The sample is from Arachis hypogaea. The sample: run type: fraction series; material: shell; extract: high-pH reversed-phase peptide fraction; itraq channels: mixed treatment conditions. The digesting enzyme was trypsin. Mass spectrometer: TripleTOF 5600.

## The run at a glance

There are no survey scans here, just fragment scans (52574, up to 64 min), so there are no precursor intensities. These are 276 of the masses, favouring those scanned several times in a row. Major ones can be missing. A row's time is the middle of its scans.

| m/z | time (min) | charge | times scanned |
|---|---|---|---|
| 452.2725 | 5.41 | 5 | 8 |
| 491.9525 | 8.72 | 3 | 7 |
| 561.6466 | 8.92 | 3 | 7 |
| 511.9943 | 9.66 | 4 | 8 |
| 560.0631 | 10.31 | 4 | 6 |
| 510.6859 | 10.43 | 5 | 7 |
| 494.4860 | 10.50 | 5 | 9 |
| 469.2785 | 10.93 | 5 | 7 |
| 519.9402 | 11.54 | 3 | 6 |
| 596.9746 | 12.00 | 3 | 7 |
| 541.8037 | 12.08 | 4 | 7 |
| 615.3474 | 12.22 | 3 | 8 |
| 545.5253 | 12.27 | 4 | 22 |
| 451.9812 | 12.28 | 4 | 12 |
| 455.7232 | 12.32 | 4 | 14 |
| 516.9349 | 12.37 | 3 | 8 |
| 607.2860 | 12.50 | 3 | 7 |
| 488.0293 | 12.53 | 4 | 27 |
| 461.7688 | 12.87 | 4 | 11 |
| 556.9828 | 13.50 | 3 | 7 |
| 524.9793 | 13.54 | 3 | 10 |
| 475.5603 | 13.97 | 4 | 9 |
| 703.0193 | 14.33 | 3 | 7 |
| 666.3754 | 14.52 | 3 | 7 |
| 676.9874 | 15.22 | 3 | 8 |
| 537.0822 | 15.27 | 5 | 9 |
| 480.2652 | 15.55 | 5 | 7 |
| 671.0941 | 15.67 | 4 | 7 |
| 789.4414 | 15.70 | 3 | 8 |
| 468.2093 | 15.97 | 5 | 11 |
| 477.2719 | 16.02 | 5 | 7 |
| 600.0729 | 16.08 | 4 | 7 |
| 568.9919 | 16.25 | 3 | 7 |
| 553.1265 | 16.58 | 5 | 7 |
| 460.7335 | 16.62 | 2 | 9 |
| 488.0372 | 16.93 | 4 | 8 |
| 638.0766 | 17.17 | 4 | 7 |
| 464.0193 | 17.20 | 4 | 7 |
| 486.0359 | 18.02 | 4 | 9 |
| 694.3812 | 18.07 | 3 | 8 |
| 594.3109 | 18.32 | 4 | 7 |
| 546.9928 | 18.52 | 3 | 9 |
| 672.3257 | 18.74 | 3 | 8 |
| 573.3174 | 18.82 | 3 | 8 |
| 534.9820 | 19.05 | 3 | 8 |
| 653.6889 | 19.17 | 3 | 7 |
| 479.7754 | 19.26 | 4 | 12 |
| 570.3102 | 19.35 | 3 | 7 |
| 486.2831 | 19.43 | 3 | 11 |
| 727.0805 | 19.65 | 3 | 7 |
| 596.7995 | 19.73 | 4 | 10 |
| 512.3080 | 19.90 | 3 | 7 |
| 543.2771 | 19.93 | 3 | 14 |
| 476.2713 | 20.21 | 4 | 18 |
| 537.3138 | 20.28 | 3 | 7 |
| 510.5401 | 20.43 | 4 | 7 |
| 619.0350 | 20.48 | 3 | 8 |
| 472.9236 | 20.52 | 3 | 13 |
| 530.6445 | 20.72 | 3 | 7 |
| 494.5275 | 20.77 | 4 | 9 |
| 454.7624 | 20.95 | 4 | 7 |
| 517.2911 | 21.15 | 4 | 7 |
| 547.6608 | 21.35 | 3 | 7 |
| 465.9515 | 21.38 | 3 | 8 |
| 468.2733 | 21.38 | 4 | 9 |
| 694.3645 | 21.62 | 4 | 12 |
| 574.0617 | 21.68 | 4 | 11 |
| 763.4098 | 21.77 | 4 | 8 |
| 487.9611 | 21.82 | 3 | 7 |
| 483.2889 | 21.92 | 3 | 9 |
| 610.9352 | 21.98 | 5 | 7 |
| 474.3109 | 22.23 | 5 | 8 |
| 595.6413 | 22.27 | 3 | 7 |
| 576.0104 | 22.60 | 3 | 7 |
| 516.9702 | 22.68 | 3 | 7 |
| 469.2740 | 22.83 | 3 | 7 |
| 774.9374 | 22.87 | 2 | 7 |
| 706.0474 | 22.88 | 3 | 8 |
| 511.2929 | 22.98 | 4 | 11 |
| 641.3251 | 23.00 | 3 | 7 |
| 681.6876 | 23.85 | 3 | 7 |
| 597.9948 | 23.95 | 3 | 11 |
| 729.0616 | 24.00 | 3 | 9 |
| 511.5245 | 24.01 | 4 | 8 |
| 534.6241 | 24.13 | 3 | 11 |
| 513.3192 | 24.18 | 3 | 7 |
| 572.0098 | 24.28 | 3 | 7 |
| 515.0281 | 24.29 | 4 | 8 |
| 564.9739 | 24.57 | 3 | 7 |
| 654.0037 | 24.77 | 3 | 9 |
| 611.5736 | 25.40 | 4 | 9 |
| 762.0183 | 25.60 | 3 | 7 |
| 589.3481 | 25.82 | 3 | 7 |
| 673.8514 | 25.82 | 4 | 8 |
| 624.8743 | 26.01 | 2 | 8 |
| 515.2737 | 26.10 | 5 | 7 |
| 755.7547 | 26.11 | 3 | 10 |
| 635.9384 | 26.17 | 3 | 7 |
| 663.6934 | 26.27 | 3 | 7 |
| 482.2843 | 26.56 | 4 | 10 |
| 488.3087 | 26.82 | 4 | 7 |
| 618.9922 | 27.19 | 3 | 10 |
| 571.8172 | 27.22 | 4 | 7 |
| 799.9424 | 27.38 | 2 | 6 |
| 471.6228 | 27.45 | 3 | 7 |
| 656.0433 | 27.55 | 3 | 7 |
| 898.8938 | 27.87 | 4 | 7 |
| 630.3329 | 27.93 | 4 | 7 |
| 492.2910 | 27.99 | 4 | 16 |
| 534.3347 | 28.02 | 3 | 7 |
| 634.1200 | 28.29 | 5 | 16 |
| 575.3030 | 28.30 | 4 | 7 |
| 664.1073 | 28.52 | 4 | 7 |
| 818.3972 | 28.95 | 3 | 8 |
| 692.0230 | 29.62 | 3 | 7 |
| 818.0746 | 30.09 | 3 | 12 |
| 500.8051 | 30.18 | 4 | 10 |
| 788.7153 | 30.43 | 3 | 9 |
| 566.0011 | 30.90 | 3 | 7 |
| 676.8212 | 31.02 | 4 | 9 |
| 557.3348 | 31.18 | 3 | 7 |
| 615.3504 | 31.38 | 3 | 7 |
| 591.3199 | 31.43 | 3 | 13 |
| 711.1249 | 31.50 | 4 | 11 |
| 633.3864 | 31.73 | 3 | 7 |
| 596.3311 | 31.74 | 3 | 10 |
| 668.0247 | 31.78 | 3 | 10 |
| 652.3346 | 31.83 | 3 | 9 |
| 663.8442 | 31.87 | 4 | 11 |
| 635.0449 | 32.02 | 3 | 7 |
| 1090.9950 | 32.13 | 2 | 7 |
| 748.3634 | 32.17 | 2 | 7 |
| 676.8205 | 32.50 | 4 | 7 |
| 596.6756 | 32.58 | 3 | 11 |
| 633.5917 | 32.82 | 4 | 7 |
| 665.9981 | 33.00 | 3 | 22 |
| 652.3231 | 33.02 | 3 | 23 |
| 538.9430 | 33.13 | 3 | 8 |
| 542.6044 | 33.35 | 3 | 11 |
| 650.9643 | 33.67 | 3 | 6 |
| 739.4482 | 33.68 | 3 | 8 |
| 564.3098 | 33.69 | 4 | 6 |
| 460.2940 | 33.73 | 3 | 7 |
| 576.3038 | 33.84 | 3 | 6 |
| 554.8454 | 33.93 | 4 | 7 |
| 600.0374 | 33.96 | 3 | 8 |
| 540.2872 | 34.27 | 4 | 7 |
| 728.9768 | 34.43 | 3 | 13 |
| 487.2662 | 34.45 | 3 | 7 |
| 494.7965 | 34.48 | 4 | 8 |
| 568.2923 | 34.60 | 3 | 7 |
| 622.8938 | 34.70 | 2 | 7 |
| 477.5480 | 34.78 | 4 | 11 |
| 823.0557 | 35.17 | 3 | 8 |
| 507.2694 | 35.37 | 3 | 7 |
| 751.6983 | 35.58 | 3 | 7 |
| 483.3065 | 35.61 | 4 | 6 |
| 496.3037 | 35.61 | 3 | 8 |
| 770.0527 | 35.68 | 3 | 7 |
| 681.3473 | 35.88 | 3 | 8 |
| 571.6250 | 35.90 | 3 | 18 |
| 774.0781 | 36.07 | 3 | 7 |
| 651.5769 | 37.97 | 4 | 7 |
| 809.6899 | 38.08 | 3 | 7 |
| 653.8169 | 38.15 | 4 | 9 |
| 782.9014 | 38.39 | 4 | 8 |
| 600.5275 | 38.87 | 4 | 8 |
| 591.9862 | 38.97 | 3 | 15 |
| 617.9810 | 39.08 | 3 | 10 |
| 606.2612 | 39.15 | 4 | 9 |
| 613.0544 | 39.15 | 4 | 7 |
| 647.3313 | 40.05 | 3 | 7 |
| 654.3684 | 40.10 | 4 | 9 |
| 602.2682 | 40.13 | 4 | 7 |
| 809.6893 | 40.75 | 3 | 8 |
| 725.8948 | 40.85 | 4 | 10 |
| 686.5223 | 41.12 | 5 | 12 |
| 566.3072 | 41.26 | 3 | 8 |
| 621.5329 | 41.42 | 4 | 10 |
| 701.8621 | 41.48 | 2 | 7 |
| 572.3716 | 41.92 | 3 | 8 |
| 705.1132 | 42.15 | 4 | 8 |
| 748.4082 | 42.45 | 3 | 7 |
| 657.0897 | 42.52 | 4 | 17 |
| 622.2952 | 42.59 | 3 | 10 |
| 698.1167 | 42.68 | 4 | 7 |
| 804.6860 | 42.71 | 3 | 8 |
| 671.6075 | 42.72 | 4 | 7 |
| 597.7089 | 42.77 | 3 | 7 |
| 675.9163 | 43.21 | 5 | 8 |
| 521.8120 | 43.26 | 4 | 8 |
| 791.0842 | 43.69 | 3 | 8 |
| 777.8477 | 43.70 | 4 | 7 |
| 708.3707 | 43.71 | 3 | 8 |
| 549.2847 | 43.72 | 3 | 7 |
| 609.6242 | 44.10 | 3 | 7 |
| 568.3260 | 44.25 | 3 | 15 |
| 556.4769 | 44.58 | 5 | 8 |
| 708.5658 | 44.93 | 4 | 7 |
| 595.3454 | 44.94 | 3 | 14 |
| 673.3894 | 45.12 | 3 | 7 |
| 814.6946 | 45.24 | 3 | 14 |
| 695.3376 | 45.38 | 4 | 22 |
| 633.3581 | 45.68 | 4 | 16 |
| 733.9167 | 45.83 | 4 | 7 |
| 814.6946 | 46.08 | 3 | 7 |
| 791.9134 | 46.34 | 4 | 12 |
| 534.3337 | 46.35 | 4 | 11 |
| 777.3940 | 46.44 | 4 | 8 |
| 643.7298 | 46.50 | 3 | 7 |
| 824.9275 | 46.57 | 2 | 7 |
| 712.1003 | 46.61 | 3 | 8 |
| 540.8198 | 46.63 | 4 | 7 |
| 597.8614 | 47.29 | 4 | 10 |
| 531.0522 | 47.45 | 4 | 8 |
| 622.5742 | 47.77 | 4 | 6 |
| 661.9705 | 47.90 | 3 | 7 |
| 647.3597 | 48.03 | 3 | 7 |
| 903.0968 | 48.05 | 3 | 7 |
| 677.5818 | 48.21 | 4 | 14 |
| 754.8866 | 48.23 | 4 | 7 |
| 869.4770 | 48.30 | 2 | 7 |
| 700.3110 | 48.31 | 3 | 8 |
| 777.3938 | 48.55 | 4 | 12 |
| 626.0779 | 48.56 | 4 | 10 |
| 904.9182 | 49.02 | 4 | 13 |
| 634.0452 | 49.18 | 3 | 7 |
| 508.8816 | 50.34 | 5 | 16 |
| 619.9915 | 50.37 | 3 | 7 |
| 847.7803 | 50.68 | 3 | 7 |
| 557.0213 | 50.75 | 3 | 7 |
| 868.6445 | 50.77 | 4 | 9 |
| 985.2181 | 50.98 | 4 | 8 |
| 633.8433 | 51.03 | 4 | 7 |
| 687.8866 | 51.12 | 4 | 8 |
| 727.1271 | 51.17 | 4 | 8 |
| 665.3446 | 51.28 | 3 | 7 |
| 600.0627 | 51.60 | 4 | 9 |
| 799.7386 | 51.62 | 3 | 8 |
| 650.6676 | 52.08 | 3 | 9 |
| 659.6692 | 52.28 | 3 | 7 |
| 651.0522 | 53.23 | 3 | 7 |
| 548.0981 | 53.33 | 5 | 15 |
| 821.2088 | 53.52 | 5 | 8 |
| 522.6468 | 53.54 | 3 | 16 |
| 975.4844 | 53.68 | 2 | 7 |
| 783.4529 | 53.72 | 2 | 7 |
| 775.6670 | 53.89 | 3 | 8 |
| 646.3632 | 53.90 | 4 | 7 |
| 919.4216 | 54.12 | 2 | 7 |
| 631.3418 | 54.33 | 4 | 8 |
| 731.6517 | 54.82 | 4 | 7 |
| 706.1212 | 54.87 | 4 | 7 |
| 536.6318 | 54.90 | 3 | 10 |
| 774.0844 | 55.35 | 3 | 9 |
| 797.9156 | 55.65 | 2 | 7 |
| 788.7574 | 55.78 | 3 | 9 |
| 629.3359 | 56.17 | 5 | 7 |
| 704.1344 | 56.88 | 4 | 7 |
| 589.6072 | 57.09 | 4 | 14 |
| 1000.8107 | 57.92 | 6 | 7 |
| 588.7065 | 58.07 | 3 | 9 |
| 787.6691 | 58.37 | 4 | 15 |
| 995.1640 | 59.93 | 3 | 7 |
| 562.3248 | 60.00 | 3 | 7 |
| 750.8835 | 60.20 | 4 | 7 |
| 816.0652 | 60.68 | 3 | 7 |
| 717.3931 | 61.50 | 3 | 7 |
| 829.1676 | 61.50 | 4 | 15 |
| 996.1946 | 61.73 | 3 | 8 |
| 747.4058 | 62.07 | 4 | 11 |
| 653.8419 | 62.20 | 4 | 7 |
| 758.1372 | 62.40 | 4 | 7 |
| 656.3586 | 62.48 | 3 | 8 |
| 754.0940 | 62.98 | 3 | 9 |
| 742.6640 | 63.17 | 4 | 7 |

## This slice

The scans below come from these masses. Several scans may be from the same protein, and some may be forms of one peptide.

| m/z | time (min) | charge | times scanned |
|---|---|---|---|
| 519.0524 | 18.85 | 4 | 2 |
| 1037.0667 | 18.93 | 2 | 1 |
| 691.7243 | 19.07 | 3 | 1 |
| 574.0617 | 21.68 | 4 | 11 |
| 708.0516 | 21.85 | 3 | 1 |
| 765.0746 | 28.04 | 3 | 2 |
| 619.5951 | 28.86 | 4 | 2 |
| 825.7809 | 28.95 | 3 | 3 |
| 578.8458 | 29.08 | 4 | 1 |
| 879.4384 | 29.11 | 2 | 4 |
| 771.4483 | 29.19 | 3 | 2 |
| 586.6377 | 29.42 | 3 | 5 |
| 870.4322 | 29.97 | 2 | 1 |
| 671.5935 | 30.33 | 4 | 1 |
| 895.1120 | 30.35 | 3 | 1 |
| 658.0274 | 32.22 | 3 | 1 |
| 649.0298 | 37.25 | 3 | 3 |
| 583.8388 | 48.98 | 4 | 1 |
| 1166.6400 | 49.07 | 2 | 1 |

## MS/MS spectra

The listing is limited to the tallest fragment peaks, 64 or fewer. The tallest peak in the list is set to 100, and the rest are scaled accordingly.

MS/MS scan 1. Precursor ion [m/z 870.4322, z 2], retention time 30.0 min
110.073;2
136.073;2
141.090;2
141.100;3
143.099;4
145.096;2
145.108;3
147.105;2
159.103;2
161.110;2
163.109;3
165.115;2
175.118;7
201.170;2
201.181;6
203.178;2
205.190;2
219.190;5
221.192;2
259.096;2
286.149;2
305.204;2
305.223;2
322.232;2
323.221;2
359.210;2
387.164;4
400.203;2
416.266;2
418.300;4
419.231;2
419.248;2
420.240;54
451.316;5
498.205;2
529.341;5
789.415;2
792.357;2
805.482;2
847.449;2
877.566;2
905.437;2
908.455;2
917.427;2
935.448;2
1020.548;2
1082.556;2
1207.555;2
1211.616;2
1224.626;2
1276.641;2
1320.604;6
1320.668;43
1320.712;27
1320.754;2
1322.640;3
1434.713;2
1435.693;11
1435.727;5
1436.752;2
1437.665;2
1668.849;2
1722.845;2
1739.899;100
Peptide call: (+304.21)-DPD(-18.01)GYTFELIQR (0.25) or (+304.21)-DPDGYT(-18.01)FELIQR (0.10)
Source protein: Lactoylglutathione lyase (Ahy_A04g021207, A0A445DJL0), if the peptide is right
Ion assignments (top candidate): 136.073 [imm(Y)], 175.118 [y1], 286.149 [y2-NH3], 416.266 [y3], 420.240 [b1], 529.341 [y4], 917.427 [b6-H2O], 935.448 [b6], 1320.668 [y11], 1739.899 [prec]

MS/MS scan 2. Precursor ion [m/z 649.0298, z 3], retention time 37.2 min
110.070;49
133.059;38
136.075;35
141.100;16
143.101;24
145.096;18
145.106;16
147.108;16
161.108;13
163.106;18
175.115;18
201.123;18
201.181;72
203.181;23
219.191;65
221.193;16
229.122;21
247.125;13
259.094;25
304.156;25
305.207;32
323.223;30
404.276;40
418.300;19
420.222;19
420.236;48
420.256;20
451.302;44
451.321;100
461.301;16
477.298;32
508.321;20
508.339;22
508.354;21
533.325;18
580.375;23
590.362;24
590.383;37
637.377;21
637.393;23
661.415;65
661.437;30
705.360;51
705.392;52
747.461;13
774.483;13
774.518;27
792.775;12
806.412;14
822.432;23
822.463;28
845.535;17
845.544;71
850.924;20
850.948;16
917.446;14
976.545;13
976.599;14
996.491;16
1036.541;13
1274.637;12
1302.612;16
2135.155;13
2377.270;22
Peptide call: (+304.21)-TAIALAMFGGQEK(+304.21) (0.99)
Source protein: DNA replication licensing factor MCM2 (Ahy_A01g001093, A0A445EM19)
Ion assignments: 451.321 [y1], 477.298 [b2], 590.383 [b3], 661.415 [b4], 774.518 [b5], 822.463 [y5], 845.544 [b6], 976.599 [b7]

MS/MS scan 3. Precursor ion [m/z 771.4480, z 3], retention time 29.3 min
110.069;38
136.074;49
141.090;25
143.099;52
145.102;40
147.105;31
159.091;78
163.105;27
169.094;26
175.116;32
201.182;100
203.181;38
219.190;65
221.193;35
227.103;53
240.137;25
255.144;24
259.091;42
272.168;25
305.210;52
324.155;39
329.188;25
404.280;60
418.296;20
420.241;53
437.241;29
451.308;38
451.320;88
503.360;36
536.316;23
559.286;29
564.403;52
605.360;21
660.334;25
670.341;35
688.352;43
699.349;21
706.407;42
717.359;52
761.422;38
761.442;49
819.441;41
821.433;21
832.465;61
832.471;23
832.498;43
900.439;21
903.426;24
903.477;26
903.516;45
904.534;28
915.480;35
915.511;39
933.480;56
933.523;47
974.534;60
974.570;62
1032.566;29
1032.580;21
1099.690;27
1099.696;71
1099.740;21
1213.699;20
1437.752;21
Peptide call: (+304.21)-VVEEAAAPAAPPEIVLK(+304.21) (0.99)
Source protein: HMA domain-containing protein (Ahy_A03g012490, A0A445DTR0)
Ion assignments: 305.210 [cleaved tag], 404.280 [b1], 451.320 [y1], 564.403 [y2], 761.442 [b4], 832.471 [b5], 903.516 [b6], 974.534 [b7], 1099.696 [y7]

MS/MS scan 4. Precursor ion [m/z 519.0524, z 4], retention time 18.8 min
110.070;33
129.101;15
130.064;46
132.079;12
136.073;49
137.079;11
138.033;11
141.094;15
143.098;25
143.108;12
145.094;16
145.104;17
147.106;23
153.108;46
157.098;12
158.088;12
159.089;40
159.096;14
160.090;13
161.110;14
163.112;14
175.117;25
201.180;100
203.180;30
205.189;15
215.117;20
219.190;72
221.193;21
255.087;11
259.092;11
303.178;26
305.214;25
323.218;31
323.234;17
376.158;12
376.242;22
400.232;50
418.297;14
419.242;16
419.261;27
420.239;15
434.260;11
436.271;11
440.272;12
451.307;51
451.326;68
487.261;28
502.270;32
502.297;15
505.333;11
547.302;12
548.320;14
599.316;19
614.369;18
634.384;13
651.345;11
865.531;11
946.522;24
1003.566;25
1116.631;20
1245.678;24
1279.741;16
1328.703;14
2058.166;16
Peptide call: (+304.21)-RGIEADGIETLYK(+304.21) (0.95)
Source protein: Large ribosomal subunit protein uL18 C-terminal eukaryotes domain-containing protein (Ahy_B02g057460, A0A445ACF8)
Ion assignments: 136.073 [imm(Y)], 137.079 [imm(Y) 13C], 305.214 [cleaved tag], 451.326 [y1], 502.270 [b7++], 614.369 [y2], 946.522 [b6], 1003.566 [b7], 1116.631 [b8], 1245.678 [b9], 1328.703 [b10-H2O]

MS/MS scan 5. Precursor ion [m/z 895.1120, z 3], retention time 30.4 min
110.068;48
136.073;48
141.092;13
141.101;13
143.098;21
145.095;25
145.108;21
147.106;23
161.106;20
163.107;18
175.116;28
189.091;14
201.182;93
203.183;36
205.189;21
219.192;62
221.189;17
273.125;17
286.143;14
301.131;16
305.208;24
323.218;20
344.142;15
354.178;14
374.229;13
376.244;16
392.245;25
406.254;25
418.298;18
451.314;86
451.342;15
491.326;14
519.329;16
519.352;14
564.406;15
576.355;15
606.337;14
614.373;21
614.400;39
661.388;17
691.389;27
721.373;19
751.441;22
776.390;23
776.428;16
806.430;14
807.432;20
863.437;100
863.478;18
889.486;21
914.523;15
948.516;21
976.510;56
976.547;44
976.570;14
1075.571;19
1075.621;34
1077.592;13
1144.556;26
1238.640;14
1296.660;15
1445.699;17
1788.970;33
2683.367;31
Peptide call: (+304.21)-TLGDDGLVYSTIDDYHYK(+304.21) (0.99)
Source protein: Replication protein A C-terminal domain-containing protein (Ahy_B06g085469, A0A444YUM3)
Ion assignments: 110.068 [imm(H)], 136.073 [imm(Y)], 305.208 [cleaved tag], 344.142 [IDD internal], 406.254 [b1], 451.314 [y1], 519.352 [b2], 576.355 [b3], 614.373 [y2], 691.389 [b4], 751.441 [y3], 806.430 [b5], 863.437 [b6], 948.516 [a7], 976.510 [b7], 1075.571 [b8], 1144.556 [y6], 1238.640 [b9], 1445.699 [y9]

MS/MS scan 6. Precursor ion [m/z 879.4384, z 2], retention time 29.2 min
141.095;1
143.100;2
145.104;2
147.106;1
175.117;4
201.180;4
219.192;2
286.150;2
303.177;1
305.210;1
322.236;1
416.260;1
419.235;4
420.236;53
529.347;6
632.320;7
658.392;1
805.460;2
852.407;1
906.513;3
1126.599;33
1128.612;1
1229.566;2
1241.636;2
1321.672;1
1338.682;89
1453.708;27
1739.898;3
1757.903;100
Peptide call: (+304.21)-DPDGYTFELIQR (0.99)
Source protein: Lactoylglutathione lyase (Ahy_A04g021207, A0A445DJL0)
Ion assignments: 175.117 [y1], 286.150 [y2-NH3], 303.177 [y2], 416.260 [y3], 420.236 [b1], 529.347 [y4], 632.320 [b3], 658.392 [y5], 805.460 [y6], 852.407 [b5], 906.513 [y7], 1126.599 [y9], 1229.566 [b8], 1241.636 [y10], 1338.682 [y11], 1757.903 [prec]

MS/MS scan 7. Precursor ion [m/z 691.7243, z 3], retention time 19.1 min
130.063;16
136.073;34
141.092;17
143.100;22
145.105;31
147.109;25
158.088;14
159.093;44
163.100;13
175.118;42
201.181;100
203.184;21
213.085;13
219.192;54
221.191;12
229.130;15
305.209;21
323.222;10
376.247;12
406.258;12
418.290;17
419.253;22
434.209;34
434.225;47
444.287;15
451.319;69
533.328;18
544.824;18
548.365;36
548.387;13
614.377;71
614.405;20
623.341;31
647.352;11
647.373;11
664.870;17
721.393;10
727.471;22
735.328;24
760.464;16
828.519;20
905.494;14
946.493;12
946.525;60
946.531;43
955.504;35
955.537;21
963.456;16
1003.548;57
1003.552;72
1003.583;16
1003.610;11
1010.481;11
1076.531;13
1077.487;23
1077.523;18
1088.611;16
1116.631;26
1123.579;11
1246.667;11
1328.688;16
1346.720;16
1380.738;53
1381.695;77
The same neutral mass as scan 4, at another charge and at about the same time. Recurring here: scan 4's b6, b7, b8, y1 and y2.
Peptide call: (+304.21)-RGIEADGIETLYK(+304.21) (0.99)
Source protein: Large ribosomal subunit protein uL18 C-terminal eukaryotes domain-containing protein (Ahy_B02g057460, A0A445ACF8)
Ion assignments: 136.073 [imm(Y)], 451.319 [y1], 614.377 [y2], 623.341 [b9++], 727.471 [y3], 760.464 [b4], 828.519 [y4], 946.525 [b6], 1003.548 [b7], 1116.631 [b8], 1346.720 [b10]

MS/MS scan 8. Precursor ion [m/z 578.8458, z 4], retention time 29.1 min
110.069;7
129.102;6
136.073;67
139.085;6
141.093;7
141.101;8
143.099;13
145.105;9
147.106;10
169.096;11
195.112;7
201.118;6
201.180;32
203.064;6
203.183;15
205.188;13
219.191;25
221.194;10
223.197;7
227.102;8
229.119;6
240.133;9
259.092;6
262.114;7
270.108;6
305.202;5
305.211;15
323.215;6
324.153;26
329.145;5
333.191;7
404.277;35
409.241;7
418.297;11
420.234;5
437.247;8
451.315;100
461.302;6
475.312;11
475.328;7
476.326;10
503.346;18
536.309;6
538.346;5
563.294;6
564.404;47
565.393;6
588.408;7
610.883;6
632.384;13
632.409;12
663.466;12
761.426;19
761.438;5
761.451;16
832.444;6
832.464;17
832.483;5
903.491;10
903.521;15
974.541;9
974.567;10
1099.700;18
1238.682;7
Same neutral mass as scan 3, at another charge and at about the same time. The peaks in common include scan 3's b1, b4, b5, b6, b7, y1, y2 and y7.
Peptide call: (+304.21)-VVEEAAAPAAPPEIVLK(+304.21) (0.99)
Source protein: HMA domain-containing protein (Ahy_A03g012490, A0A445DTR0)
Ion assignments: 240.133 [AAP internal], 305.211 [cleaved tag], 324.153 [PPE internal], 404.277 [b1], 451.315 [y1], 503.346 [b2], 564.404 [y2], 632.384 [b3], 663.466 [y3], 761.438 [b4], 832.464 [b5], 832.483 [y14-NH3++], 903.521 [b6], 974.541 [b7], 1099.700 [y7]

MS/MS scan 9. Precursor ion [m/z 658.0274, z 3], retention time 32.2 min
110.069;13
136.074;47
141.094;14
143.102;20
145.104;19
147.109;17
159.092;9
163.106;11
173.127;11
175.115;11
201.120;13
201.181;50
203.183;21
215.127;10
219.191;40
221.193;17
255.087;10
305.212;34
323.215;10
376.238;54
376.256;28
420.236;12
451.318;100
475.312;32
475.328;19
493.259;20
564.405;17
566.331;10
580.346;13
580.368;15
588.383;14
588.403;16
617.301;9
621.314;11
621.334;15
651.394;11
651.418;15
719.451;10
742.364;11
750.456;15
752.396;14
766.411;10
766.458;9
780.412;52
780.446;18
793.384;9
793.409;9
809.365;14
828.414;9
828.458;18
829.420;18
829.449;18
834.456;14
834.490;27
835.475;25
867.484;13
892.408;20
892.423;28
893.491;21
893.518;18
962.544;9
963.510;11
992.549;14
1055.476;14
Peptide call: (+304.21)-AFGAEIVLTDAEK(+304.21) (0.99)
Source protein: cysteine synthase (Ahy_B06g083871, A0A444YQJ1)
Ion assignments: 305.212 [cleaved tag], 376.256 [b1], 451.318 [y1], 580.346 [b3], 580.368 [y2], 651.394 [y3], 766.411 [y4], 780.412 [b5], 867.484 [y5], 893.491 [b6], 962.544 [y6-H2O]

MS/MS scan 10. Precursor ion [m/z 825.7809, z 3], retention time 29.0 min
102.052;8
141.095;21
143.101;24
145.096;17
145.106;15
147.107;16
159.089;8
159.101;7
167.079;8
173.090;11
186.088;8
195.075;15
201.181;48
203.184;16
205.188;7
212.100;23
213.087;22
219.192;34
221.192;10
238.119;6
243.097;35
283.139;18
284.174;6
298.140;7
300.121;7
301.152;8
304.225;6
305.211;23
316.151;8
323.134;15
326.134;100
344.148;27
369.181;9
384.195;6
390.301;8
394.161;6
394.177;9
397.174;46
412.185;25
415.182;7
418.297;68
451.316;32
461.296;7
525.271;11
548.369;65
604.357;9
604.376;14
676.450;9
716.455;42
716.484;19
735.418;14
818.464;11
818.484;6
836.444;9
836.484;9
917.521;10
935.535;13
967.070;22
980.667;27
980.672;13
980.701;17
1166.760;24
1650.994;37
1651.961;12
Peptide call: (+42.01)-AETAQPNAELLEWPK(+304.21)K(+304.21) (0.95)
Source protein: Lactoylglutathione lyase (Ahy_A04g021207, A0A445DJL0)
Ion assignments: 159.089 [imm(W)], 243.097 [b2], 283.139 [PNA internal], 301.152 [TAQ internal], 305.211 [cleaved tag], 316.151 [a3], 326.134 [b3-H2O], 344.148 [b3], 397.174 [b4-H2O], 412.185 [PNAE internal], 415.182 [b4], 451.316 [y1], 967.070 [y11++], 980.672 [y3], 1166.760 [y4], 1650.994 [y8]

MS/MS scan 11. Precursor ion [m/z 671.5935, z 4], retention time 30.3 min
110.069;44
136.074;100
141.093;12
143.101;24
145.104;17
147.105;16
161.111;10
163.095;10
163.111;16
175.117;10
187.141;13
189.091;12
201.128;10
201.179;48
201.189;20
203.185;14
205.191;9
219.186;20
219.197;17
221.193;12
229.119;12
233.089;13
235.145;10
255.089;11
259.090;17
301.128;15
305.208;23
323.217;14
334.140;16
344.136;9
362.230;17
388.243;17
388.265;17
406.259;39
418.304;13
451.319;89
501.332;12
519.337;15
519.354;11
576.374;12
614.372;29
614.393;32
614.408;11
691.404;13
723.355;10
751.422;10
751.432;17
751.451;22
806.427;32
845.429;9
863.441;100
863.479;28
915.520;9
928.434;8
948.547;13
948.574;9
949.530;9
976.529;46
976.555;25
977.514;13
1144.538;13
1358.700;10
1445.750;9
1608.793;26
Same neutral mass as scan 5, at another charge and at about the same time. The peaks in common include scan 5's b4, b5, b6, b7, y1, y2, y3 and y6.
Peptide call: (+304.21)-TLGDDGLVYSTIDDYHYK(+304.21) (0.99)
Source protein: Replication protein A C-terminal domain-containing protein (Ahy_B06g085469, A0A444YUM3)
Ion assignments: 110.069 [imm(H)], 136.074 [imm(Y)], 229.119 [ID internal], 301.128 [YH internal], 406.259 [b1], 451.319 [y1], 501.332 [b2-H2O], 519.337 [b2], 576.374 [b3], 614.372 [y2], 691.404 [b4], 723.355 [y9++], 751.432 [y3], 806.427 [b5], 845.429 [b6-H2O], 863.441 [b6], 976.529 [b7], 1144.538 [y6], 1358.700 [y8], 1445.750 [y9], 1608.793 [y10]

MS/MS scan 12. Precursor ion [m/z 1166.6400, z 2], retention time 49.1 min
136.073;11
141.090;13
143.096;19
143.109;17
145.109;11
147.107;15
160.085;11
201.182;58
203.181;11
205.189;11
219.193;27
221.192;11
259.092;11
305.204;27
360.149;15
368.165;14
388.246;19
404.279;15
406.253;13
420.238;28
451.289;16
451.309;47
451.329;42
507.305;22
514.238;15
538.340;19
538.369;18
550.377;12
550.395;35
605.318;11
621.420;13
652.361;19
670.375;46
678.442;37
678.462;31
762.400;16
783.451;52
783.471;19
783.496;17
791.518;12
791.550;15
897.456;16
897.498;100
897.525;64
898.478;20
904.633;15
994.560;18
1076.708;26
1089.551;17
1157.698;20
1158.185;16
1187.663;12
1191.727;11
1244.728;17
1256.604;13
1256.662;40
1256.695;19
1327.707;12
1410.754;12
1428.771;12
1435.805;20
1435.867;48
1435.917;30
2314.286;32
Peptide call: (+304.21)-TTYLNPFDATLLGAVK(+304.21) (0.99)
Source protein: Subtilisin-like protease (Ahy_A04g020354, A0A445DHJ8)
Ion assignments: 136.073 [imm(Y)], 406.253 [b1], 451.309 [y1], 507.305 [b2], 550.395 [y2], 621.420 [y3], 652.361 [b3-H2O], 670.375 [b3], 678.442 [y4], 783.451 [b4], 791.518 [y5], 897.498 [b5], 994.560 [b6], 1076.708 [y8], 1191.727 [y9], 1256.662 [b8], 1327.707 [b9], 1435.867 [y11]

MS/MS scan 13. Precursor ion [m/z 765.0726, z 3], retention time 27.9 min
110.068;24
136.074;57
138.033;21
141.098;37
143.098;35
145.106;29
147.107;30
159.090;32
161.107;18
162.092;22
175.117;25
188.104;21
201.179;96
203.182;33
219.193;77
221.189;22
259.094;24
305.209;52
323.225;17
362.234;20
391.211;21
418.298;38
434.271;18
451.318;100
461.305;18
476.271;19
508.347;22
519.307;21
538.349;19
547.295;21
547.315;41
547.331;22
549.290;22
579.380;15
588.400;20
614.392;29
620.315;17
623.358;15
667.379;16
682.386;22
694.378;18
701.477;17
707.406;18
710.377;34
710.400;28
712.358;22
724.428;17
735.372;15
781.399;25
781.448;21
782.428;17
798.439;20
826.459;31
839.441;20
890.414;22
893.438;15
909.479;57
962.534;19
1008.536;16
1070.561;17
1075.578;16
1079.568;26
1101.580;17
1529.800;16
Peptide call: (+304.21)-GNAYAQVAIGTDDVYK(+304.21) (0.99)
Source protein: Lactoylglutathione lyase (Ahy_A04g021207, A0A445DJL0)
Ion assignments: 136.074 [imm(Y)], 362.234 [b1], 451.318 [y1], 476.271 [b2], 547.315 [b3], 614.392 [y2], 682.386 [a4], 710.377 [b4], 909.479 [b6], 1008.536 [b7], 1079.568 [b8], 1101.580 [y7]

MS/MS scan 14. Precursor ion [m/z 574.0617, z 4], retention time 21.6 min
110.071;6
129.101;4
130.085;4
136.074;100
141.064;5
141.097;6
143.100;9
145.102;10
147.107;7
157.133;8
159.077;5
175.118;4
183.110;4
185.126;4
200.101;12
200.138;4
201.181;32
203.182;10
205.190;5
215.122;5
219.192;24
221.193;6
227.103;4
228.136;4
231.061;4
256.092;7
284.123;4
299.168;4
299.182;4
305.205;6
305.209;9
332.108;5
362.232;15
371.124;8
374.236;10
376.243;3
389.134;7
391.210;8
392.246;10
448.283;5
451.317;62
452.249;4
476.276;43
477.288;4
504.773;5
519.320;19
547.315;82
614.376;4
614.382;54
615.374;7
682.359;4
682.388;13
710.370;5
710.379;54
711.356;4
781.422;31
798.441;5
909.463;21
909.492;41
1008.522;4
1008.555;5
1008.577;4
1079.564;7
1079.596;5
Same neutral mass as scan 13, in a different charge state, but 6 min earlier. The peaks in common include scan 13's b2, b3, b4, b6, b7, b8, y1 and y2.
Peptide call: (+304.21)-GNAYAQVAIGTDDVYK(+304.21) (0.99)
Source protein: Lactoylglutathione lyase (Ahy_A04g021207, A0A445DJL0)
Ion assignments: 136.074 [imm(Y)], 141.064 [GT-H2O internal], 159.077 [GT internal], 200.101 [AQ internal], 200.138 [QV-CO internal], 228.136 [QV internal], 231.061 [DD internal], 299.182 [y2-NH3++], 332.108 [TDD internal], 362.232 [b1], 448.283 [a2], 451.317 [y1], 476.276 [b2], 519.320 [a3], 547.315 [b3], 614.382 [y2], 710.379 [b4], 781.422 [b5], 909.463 [b6], 909.492 [y14++], 1008.555 [b7], 1079.564 [b8]

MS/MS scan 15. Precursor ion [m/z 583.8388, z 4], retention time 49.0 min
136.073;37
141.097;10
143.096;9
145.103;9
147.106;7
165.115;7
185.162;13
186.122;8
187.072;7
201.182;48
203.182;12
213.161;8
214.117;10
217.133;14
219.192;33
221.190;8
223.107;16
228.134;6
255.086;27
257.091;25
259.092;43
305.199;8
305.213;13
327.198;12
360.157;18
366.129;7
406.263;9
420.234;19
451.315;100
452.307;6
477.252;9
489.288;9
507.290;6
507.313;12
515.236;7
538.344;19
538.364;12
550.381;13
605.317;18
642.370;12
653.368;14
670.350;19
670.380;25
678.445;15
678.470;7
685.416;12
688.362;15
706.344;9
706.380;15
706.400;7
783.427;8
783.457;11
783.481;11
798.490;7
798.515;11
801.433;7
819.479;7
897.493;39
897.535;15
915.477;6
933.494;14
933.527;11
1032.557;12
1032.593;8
The same neutral mass as scan 12, in a different charge state and at about the same time. Shared peaks include scan 12's b1, b2, b3, b4, b5, y1, y2 and y4.
Peptide call: (+304.21)-TTYLNPFDATLLGAVK(+304.21) (0.99)
Source protein: Subtilisin-like protease (Ahy_A04g020354, A0A445DHJ8)
Ion assignments: 136.073 [imm(Y)], 228.134 [GAV internal], 305.213 [cleaved tag], 360.157 [PFD internal], 406.263 [b1], 451.315 [y1], 489.288 [b2-H2O], 507.313 [b2], 550.381 [y2], 642.370 [a3], 670.380 [b3], 678.445 [y4], 783.457 [b4], 897.493 [b5]

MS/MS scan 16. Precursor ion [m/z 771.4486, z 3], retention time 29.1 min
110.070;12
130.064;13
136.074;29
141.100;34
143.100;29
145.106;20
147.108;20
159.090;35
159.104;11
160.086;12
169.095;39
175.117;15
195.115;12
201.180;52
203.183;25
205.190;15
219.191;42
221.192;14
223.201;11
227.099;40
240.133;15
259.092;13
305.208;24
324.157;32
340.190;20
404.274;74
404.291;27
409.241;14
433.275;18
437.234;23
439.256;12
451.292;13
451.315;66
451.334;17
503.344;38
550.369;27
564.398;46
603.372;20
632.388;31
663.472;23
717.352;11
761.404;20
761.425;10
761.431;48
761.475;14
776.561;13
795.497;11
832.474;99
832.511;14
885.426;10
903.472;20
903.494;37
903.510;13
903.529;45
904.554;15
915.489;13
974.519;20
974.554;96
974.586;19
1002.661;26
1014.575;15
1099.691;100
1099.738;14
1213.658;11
Same precursor as scan 3 and at about the same time. The peaks in common include scan 3's b1, b4, b5, b6, b7, y1, y2 and y7.
Peptide call: (+304.21)-VVEEAAAPAAPPEIVLK(+304.21) (0.99)
Source protein: HMA domain-containing protein (Ahy_A03g012490, A0A445DTR0)
Ion assignments: 240.133 [AAP internal], 404.274 [b1], 437.234 [PPEI internal], 439.256 [PEIV internal], 451.315 [y1], 503.344 [b2], 564.398 [y2], 632.388 [b3], 663.472 [y3], 761.431 [b4], 776.561 [y4], 832.474 [b5], 903.510 [b6], 974.554 [b7], 1002.661 [y6], 1099.691 [y7], 1213.658 [b10]

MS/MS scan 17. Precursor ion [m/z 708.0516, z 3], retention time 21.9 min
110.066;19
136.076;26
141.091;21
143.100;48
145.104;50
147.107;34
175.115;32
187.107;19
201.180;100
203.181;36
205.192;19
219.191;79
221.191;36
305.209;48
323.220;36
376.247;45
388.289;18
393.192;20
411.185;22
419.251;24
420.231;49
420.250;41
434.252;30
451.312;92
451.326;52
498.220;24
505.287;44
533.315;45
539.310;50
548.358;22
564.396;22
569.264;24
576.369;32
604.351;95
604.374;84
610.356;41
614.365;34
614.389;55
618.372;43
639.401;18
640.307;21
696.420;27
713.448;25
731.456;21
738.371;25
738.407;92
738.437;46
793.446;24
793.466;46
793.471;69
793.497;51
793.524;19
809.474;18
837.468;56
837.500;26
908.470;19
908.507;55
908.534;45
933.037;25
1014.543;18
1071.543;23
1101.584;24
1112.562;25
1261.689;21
Relative to scan 13, this peptide measures about 171.06 Da lighter. Recurring here: scan 13's y1, y2 and y7. Shifted by that mass: that scan's b3 to 376.247 (b1 here), b4 to 539.310 (b2 here), b6 to 738.407 (b4 here), b7 to 837.468 (b5 here), b8 to 908.507 (b6 here).
Peptide call: (+304.21)-AYAQVAIGTDDVYK(+304.21) (0.99)
Source protein: Lactoylglutathione lyase (Ahy_A04g021207, A0A445DJL0)
Ion assignments: 136.076 [imm(Y)], 305.209 [cleaved tag], 376.247 [b1], 451.312 [y1], 539.310 [b2], 610.356 [b3], 614.389 [y2], 696.420 [y3-NH3], 713.448 [y3], 738.407 [b4], 809.474 [a5], 837.468 [b5], 908.507 [b6], 1101.584 [y7]

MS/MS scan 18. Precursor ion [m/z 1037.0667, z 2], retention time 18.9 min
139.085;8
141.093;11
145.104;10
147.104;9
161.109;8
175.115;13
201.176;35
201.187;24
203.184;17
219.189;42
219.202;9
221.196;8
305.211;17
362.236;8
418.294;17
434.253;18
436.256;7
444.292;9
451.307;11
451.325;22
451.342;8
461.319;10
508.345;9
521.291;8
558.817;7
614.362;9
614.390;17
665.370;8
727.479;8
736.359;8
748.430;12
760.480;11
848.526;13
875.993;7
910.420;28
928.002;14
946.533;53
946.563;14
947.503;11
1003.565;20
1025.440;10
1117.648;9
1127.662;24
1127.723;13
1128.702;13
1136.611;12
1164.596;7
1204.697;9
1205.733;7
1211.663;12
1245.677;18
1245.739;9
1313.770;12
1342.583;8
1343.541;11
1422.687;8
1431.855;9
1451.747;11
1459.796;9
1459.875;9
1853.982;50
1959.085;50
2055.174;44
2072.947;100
Same neutral mass as scan 7, in a different charge state and at about the same time. Recurring here: that scan's b4, b6, b7, y1, y2 and y3.
Peptide call: (+304.21)-RGIEADGIETLYK(+304.21) (0.99)
Source protein: Large ribosomal subunit protein uL18 C-terminal eukaryotes domain-containing protein (Ahy_B02g057460, A0A445ACF8)
Ion assignments: 451.325 [y1], 461.319 [b1], 558.817 [b8++], 614.390 [y2], 665.370 [b10-NH3++], 727.479 [y3], 760.480 [b4], 946.533 [b6], 1003.565 [b7], 1127.662 [y7], 1245.677 [b9], 1459.796 [b11]

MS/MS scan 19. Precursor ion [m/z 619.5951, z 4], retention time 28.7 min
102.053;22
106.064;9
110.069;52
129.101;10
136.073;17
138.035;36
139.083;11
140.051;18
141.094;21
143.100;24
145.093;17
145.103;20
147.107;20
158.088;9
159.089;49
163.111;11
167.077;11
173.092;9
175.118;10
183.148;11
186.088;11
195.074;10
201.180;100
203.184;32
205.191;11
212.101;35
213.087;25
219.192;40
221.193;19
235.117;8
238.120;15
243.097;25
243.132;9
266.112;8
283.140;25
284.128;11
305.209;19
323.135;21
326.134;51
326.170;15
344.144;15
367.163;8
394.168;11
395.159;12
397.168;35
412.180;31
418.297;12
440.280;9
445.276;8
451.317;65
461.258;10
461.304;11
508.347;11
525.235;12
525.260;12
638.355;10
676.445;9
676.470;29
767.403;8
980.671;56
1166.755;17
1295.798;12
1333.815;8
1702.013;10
Same neutral mass as scan 10, at another charge and at about the same time. The peaks in common include scan 10's b2, b3, y1, y3 and y4.
Peptide call: (+42.01)-AETAQPNAELLEWPK(+304.21)K(+304.21) (0.90)
Source protein: Lactoylglutathione lyase (Ahy_A04g021207, A0A445DJL0)
Ion assignments: 159.089 [imm(W)], 243.097 [b2], 283.140 [PNA internal], 326.134 [b3-H2O], 344.144 [b3], 397.168 [b4-H2O], 412.180 [PNAE internal], 451.317 [y1], 525.235 [b5-H2O], 638.355 [PNAELL internal], 980.671 [y3], 1166.755 [y4], 1295.798 [y5]

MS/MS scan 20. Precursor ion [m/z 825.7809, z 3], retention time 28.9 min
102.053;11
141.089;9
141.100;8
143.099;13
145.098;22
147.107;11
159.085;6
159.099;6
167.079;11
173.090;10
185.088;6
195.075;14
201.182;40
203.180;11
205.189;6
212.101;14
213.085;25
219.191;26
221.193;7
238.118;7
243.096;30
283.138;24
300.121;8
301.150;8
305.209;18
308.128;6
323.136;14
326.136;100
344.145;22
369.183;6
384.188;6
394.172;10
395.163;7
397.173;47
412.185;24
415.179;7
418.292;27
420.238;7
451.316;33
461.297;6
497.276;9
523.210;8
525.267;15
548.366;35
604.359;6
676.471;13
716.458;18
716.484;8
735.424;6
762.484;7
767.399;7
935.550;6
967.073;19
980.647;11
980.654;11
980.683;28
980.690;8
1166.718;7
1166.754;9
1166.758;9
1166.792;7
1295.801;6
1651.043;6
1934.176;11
Same precursor as scan 10 and at about the same time. Recurring here: that scan's b2, b3, b4, y1, y3, y4 and y11++.
Peptide call: (+42.01)-AETAQPNAELLEWPK(+304.21)K(+304.21) (0.98)
Source protein: Lactoylglutathione lyase (Ahy_A04g021207, A0A445DJL0)
Ion assignments: 243.096 [b2], 283.138 [PNA internal], 301.150 [TAQ internal], 326.136 [b3-H2O], 344.145 [b3], 397.173 [b4-H2O], 412.185 [PNAE internal], 415.179 [b4], 451.316 [y1], 525.267 [PNAEL internal], 967.073 [y11++], 980.683 [y3], 1166.754 [y4], 1295.801 [y5]

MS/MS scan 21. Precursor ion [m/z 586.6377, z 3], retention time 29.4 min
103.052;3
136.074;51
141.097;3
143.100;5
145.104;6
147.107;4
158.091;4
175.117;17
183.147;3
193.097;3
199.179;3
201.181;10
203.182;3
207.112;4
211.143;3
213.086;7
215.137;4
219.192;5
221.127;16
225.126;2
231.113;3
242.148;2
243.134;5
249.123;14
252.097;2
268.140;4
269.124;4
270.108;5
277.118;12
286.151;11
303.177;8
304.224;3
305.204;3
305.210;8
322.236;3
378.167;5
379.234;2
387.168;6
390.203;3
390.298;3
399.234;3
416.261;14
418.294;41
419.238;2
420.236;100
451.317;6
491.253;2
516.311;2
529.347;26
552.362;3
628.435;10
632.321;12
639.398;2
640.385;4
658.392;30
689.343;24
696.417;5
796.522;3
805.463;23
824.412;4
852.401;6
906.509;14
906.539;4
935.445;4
Same neutral mass as scan 6, in a different charge state and at about the same time. The peaks in common include that scan's b5, y1, y2, y3, y4, y5, y6 and y7.
Peptide call: (+304.21)-DPDGYTFELIQR (0.99)
Source protein: Lactoylglutathione lyase (Ahy_A04g021207, A0A445DJL0)
Ion assignments: 136.074 [imm(Y)], 158.091 [y1-NH3], 175.117 [y1], 213.086 [PD internal], 221.127 [TF-CO internal], 231.113 [TF-H2O internal], 242.148 [IQ internal], 243.134 [EL internal], 249.123 [TF internal], 270.108 [PDG internal], 277.118 [FE internal], 286.151 [y2-NH3], 303.177 [y2], 378.167 [TFE internal], 390.203 [FEL internal], 399.234 [y3-NH3], 416.261 [y3], 420.236 [b1], 491.253 [TFEL internal], 529.347 [y4], 632.321 [b3], 640.385 [y5-H2O], 658.392 [y5], 689.343 [b4], 805.463 [y6], 824.412 [a5], 852.401 [b5], 906.509 [y7], 935.445 [b6-H2O]

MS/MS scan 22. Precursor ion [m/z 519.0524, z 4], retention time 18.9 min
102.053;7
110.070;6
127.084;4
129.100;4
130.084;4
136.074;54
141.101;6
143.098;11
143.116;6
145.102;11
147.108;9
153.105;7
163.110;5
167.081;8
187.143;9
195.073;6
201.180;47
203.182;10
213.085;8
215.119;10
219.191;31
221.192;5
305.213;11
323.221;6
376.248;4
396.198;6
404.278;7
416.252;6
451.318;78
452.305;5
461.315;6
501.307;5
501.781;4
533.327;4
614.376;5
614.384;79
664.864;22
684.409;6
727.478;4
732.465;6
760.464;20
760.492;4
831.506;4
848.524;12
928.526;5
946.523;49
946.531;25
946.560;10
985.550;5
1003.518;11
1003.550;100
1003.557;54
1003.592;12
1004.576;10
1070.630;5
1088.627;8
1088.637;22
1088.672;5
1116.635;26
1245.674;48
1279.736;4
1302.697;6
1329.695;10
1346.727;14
The same precursor as scan 4 and at about the same time. The peaks in common include that scan's b6, b7, b8, b9, y1 and y2.
Peptide call: (+304.21)-RGIEADGIETLYK(+304.21) (0.99)
Source protein: Large ribosomal subunit protein uL18 C-terminal eukaryotes domain-containing protein (Ahy_B02g057460, A0A445ACF8)
Ion assignments: 136.074 [imm(Y)], 305.213 [cleaved tag], 416.252 [b5++], 451.318 [y1], 461.315 [b1], 501.307 [b2-NH3], 614.384 [y2], 664.864 [b10-H2O++], 727.478 [y3], 732.465 [a4], 760.464 [b4], 831.506 [b5], 928.526 [b6-H2O], 946.523 [b6], 985.550 [b7-H2O], 1003.550 [b7], 1070.630 [y6], 1088.637 [a8], 1116.635 [b8], 1245.674 [b9], 1329.695 [b10-NH3], 1346.727 [b10]

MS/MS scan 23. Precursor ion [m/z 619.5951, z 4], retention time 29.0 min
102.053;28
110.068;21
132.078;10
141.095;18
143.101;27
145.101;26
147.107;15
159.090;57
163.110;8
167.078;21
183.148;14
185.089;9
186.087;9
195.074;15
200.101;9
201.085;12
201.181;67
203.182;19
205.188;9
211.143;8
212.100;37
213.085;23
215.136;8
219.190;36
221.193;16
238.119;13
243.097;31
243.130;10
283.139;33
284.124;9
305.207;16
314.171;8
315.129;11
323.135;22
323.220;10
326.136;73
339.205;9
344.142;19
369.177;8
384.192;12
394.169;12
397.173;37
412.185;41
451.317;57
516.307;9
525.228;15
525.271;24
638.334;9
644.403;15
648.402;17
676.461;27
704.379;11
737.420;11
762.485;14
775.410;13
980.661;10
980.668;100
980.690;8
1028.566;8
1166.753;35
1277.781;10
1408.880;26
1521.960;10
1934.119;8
Same precursor as scan 19 and at about the same time. Recurring here: scan 19's b2, b3, y1, y3 and y4.
Peptide call: (+42.01)-AETAQPNAELLEWPK(+304.21)K(+304.21) (0.99)
Source protein: Lactoylglutathione lyase (Ahy_A04g021207, A0A445DJL0)
Ion assignments: 159.090 [imm(W)], 243.097 [b2], 283.139 [PNA internal], 314.171 [AEL internal], 315.129 [NAE internal], 326.136 [b3-H2O], 344.142 [b3], 397.173 [b4-H2O], 412.185 [PNAE internal], 451.317 [y1], 525.228 [b5-H2O], 648.402 [y5++], 980.668 [y3], 1166.753 [y4], 1277.781 [y5-H2O], 1408.880 [y6], 1521.960 [y7]

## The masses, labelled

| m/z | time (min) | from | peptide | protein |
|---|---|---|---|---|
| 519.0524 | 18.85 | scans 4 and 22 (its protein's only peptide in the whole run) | (+304.21)-RGIEADGIETLYK(+304.21) | Large ribosomal subunit protein uL18 C-terminal eukaryotes domain-containing protein (A0A445ACF8) (rests on one peptide) |
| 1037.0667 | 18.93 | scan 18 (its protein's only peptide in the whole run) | (+304.21)-RGIEADGIETLYK(+304.21) | Large ribosomal subunit protein uL18 C-terminal eukaryotes domain-containing protein (A0A445ACF8) (rests on one peptide) |
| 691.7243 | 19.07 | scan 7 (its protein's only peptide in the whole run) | (+304.21)-RGIEADGIETLYK(+304.21) | Large ribosomal subunit protein uL18 C-terminal eukaryotes domain-containing protein (A0A445ACF8) (rests on one peptide) |
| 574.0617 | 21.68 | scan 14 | (+304.21)-GNAYAQVAIGTDDVYK(+304.21) | Lactoylglutathione lyase (A0A445DJL0) |
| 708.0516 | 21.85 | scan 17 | (+304.21)-AYAQVAIGTDDVYK(+304.21) | Lactoylglutathione lyase (A0A445DJL0) |
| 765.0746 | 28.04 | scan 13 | (+304.21)-GNAYAQVAIGTDDVYK(+304.21) | Lactoylglutathione lyase (A0A445DJL0) |
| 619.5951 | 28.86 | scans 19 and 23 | (+42.01)-AETAQPNAELLEWPK(+304.21)K(+304.21) | Lactoylglutathione lyase (A0A445DJL0) |
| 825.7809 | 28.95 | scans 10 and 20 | (+42.01)-AETAQPNAELLEWPK(+304.21)K(+304.21) | Lactoylglutathione lyase (A0A445DJL0) |
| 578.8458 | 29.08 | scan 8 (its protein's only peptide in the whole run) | (+304.21)-VVEEAAAPAAPPEIVLK(+304.21) | HMA domain-containing protein (A0A445DTR0) (rests on one peptide) |
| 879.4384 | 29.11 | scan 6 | (+304.21)-DPDGYTFELIQR | Lactoylglutathione lyase (A0A445DJL0) |
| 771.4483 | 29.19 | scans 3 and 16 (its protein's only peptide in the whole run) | (+304.21)-VVEEAAAPAAPPEIVLK(+304.21) | HMA domain-containing protein (A0A445DTR0) (rests on one peptide) |
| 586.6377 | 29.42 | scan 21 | (+304.21)-DPDGYTFELIQR | Lactoylglutathione lyase (A0A445DJL0) |
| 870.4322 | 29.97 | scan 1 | (+304.21)-DPD(-18.01)GYTFELIQR (only a guess) | Lactoylglutathione lyase (A0A445DJL0), if the peptide is right |
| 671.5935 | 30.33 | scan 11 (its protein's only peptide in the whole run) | (+304.21)-TLGDDGLVYSTIDDYHYK(+304.21) | Replication protein A C-terminal domain-containing protein (A0A444YUM3) (rests on one peptide) |
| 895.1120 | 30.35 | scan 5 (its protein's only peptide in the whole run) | (+304.21)-TLGDDGLVYSTIDDYHYK(+304.21) | Replication protein A C-terminal domain-containing protein (A0A444YUM3) (rests on one peptide) |
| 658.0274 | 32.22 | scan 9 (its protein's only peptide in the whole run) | (+304.21)-AFGAEIVLTDAEK(+304.21) | cysteine synthase (A0A444YQJ1) (rests on one peptide) |
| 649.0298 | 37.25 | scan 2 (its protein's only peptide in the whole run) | (+304.21)-TAIALAMFGGQEK(+304.21) | DNA replication licensing factor MCM2 (A0A445EM19) (rests on one peptide) |
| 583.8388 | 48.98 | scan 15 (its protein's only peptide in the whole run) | (+304.21)-TTYLNPFDATLLGAVK(+304.21) | Subtilisin-like protease (A0A445DHJ8) (rests on one peptide) |
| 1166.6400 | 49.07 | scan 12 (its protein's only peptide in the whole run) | (+304.21)-TTYLNPFDATLLGAVK(+304.21) | Subtilisin-like protease (A0A445DHJ8) (rests on one peptide) |

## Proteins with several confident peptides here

- Scans 6, 10, 13, 14, 17, 19, 20, 21 and 23: 4 peptides of Lactoylglutathione lyase (Ahy_A04g021207, A0A445DJL0). These scans cover residues 2-17, 134-145 and 218-233 of its 287 residues. Scan 1 may belong here too.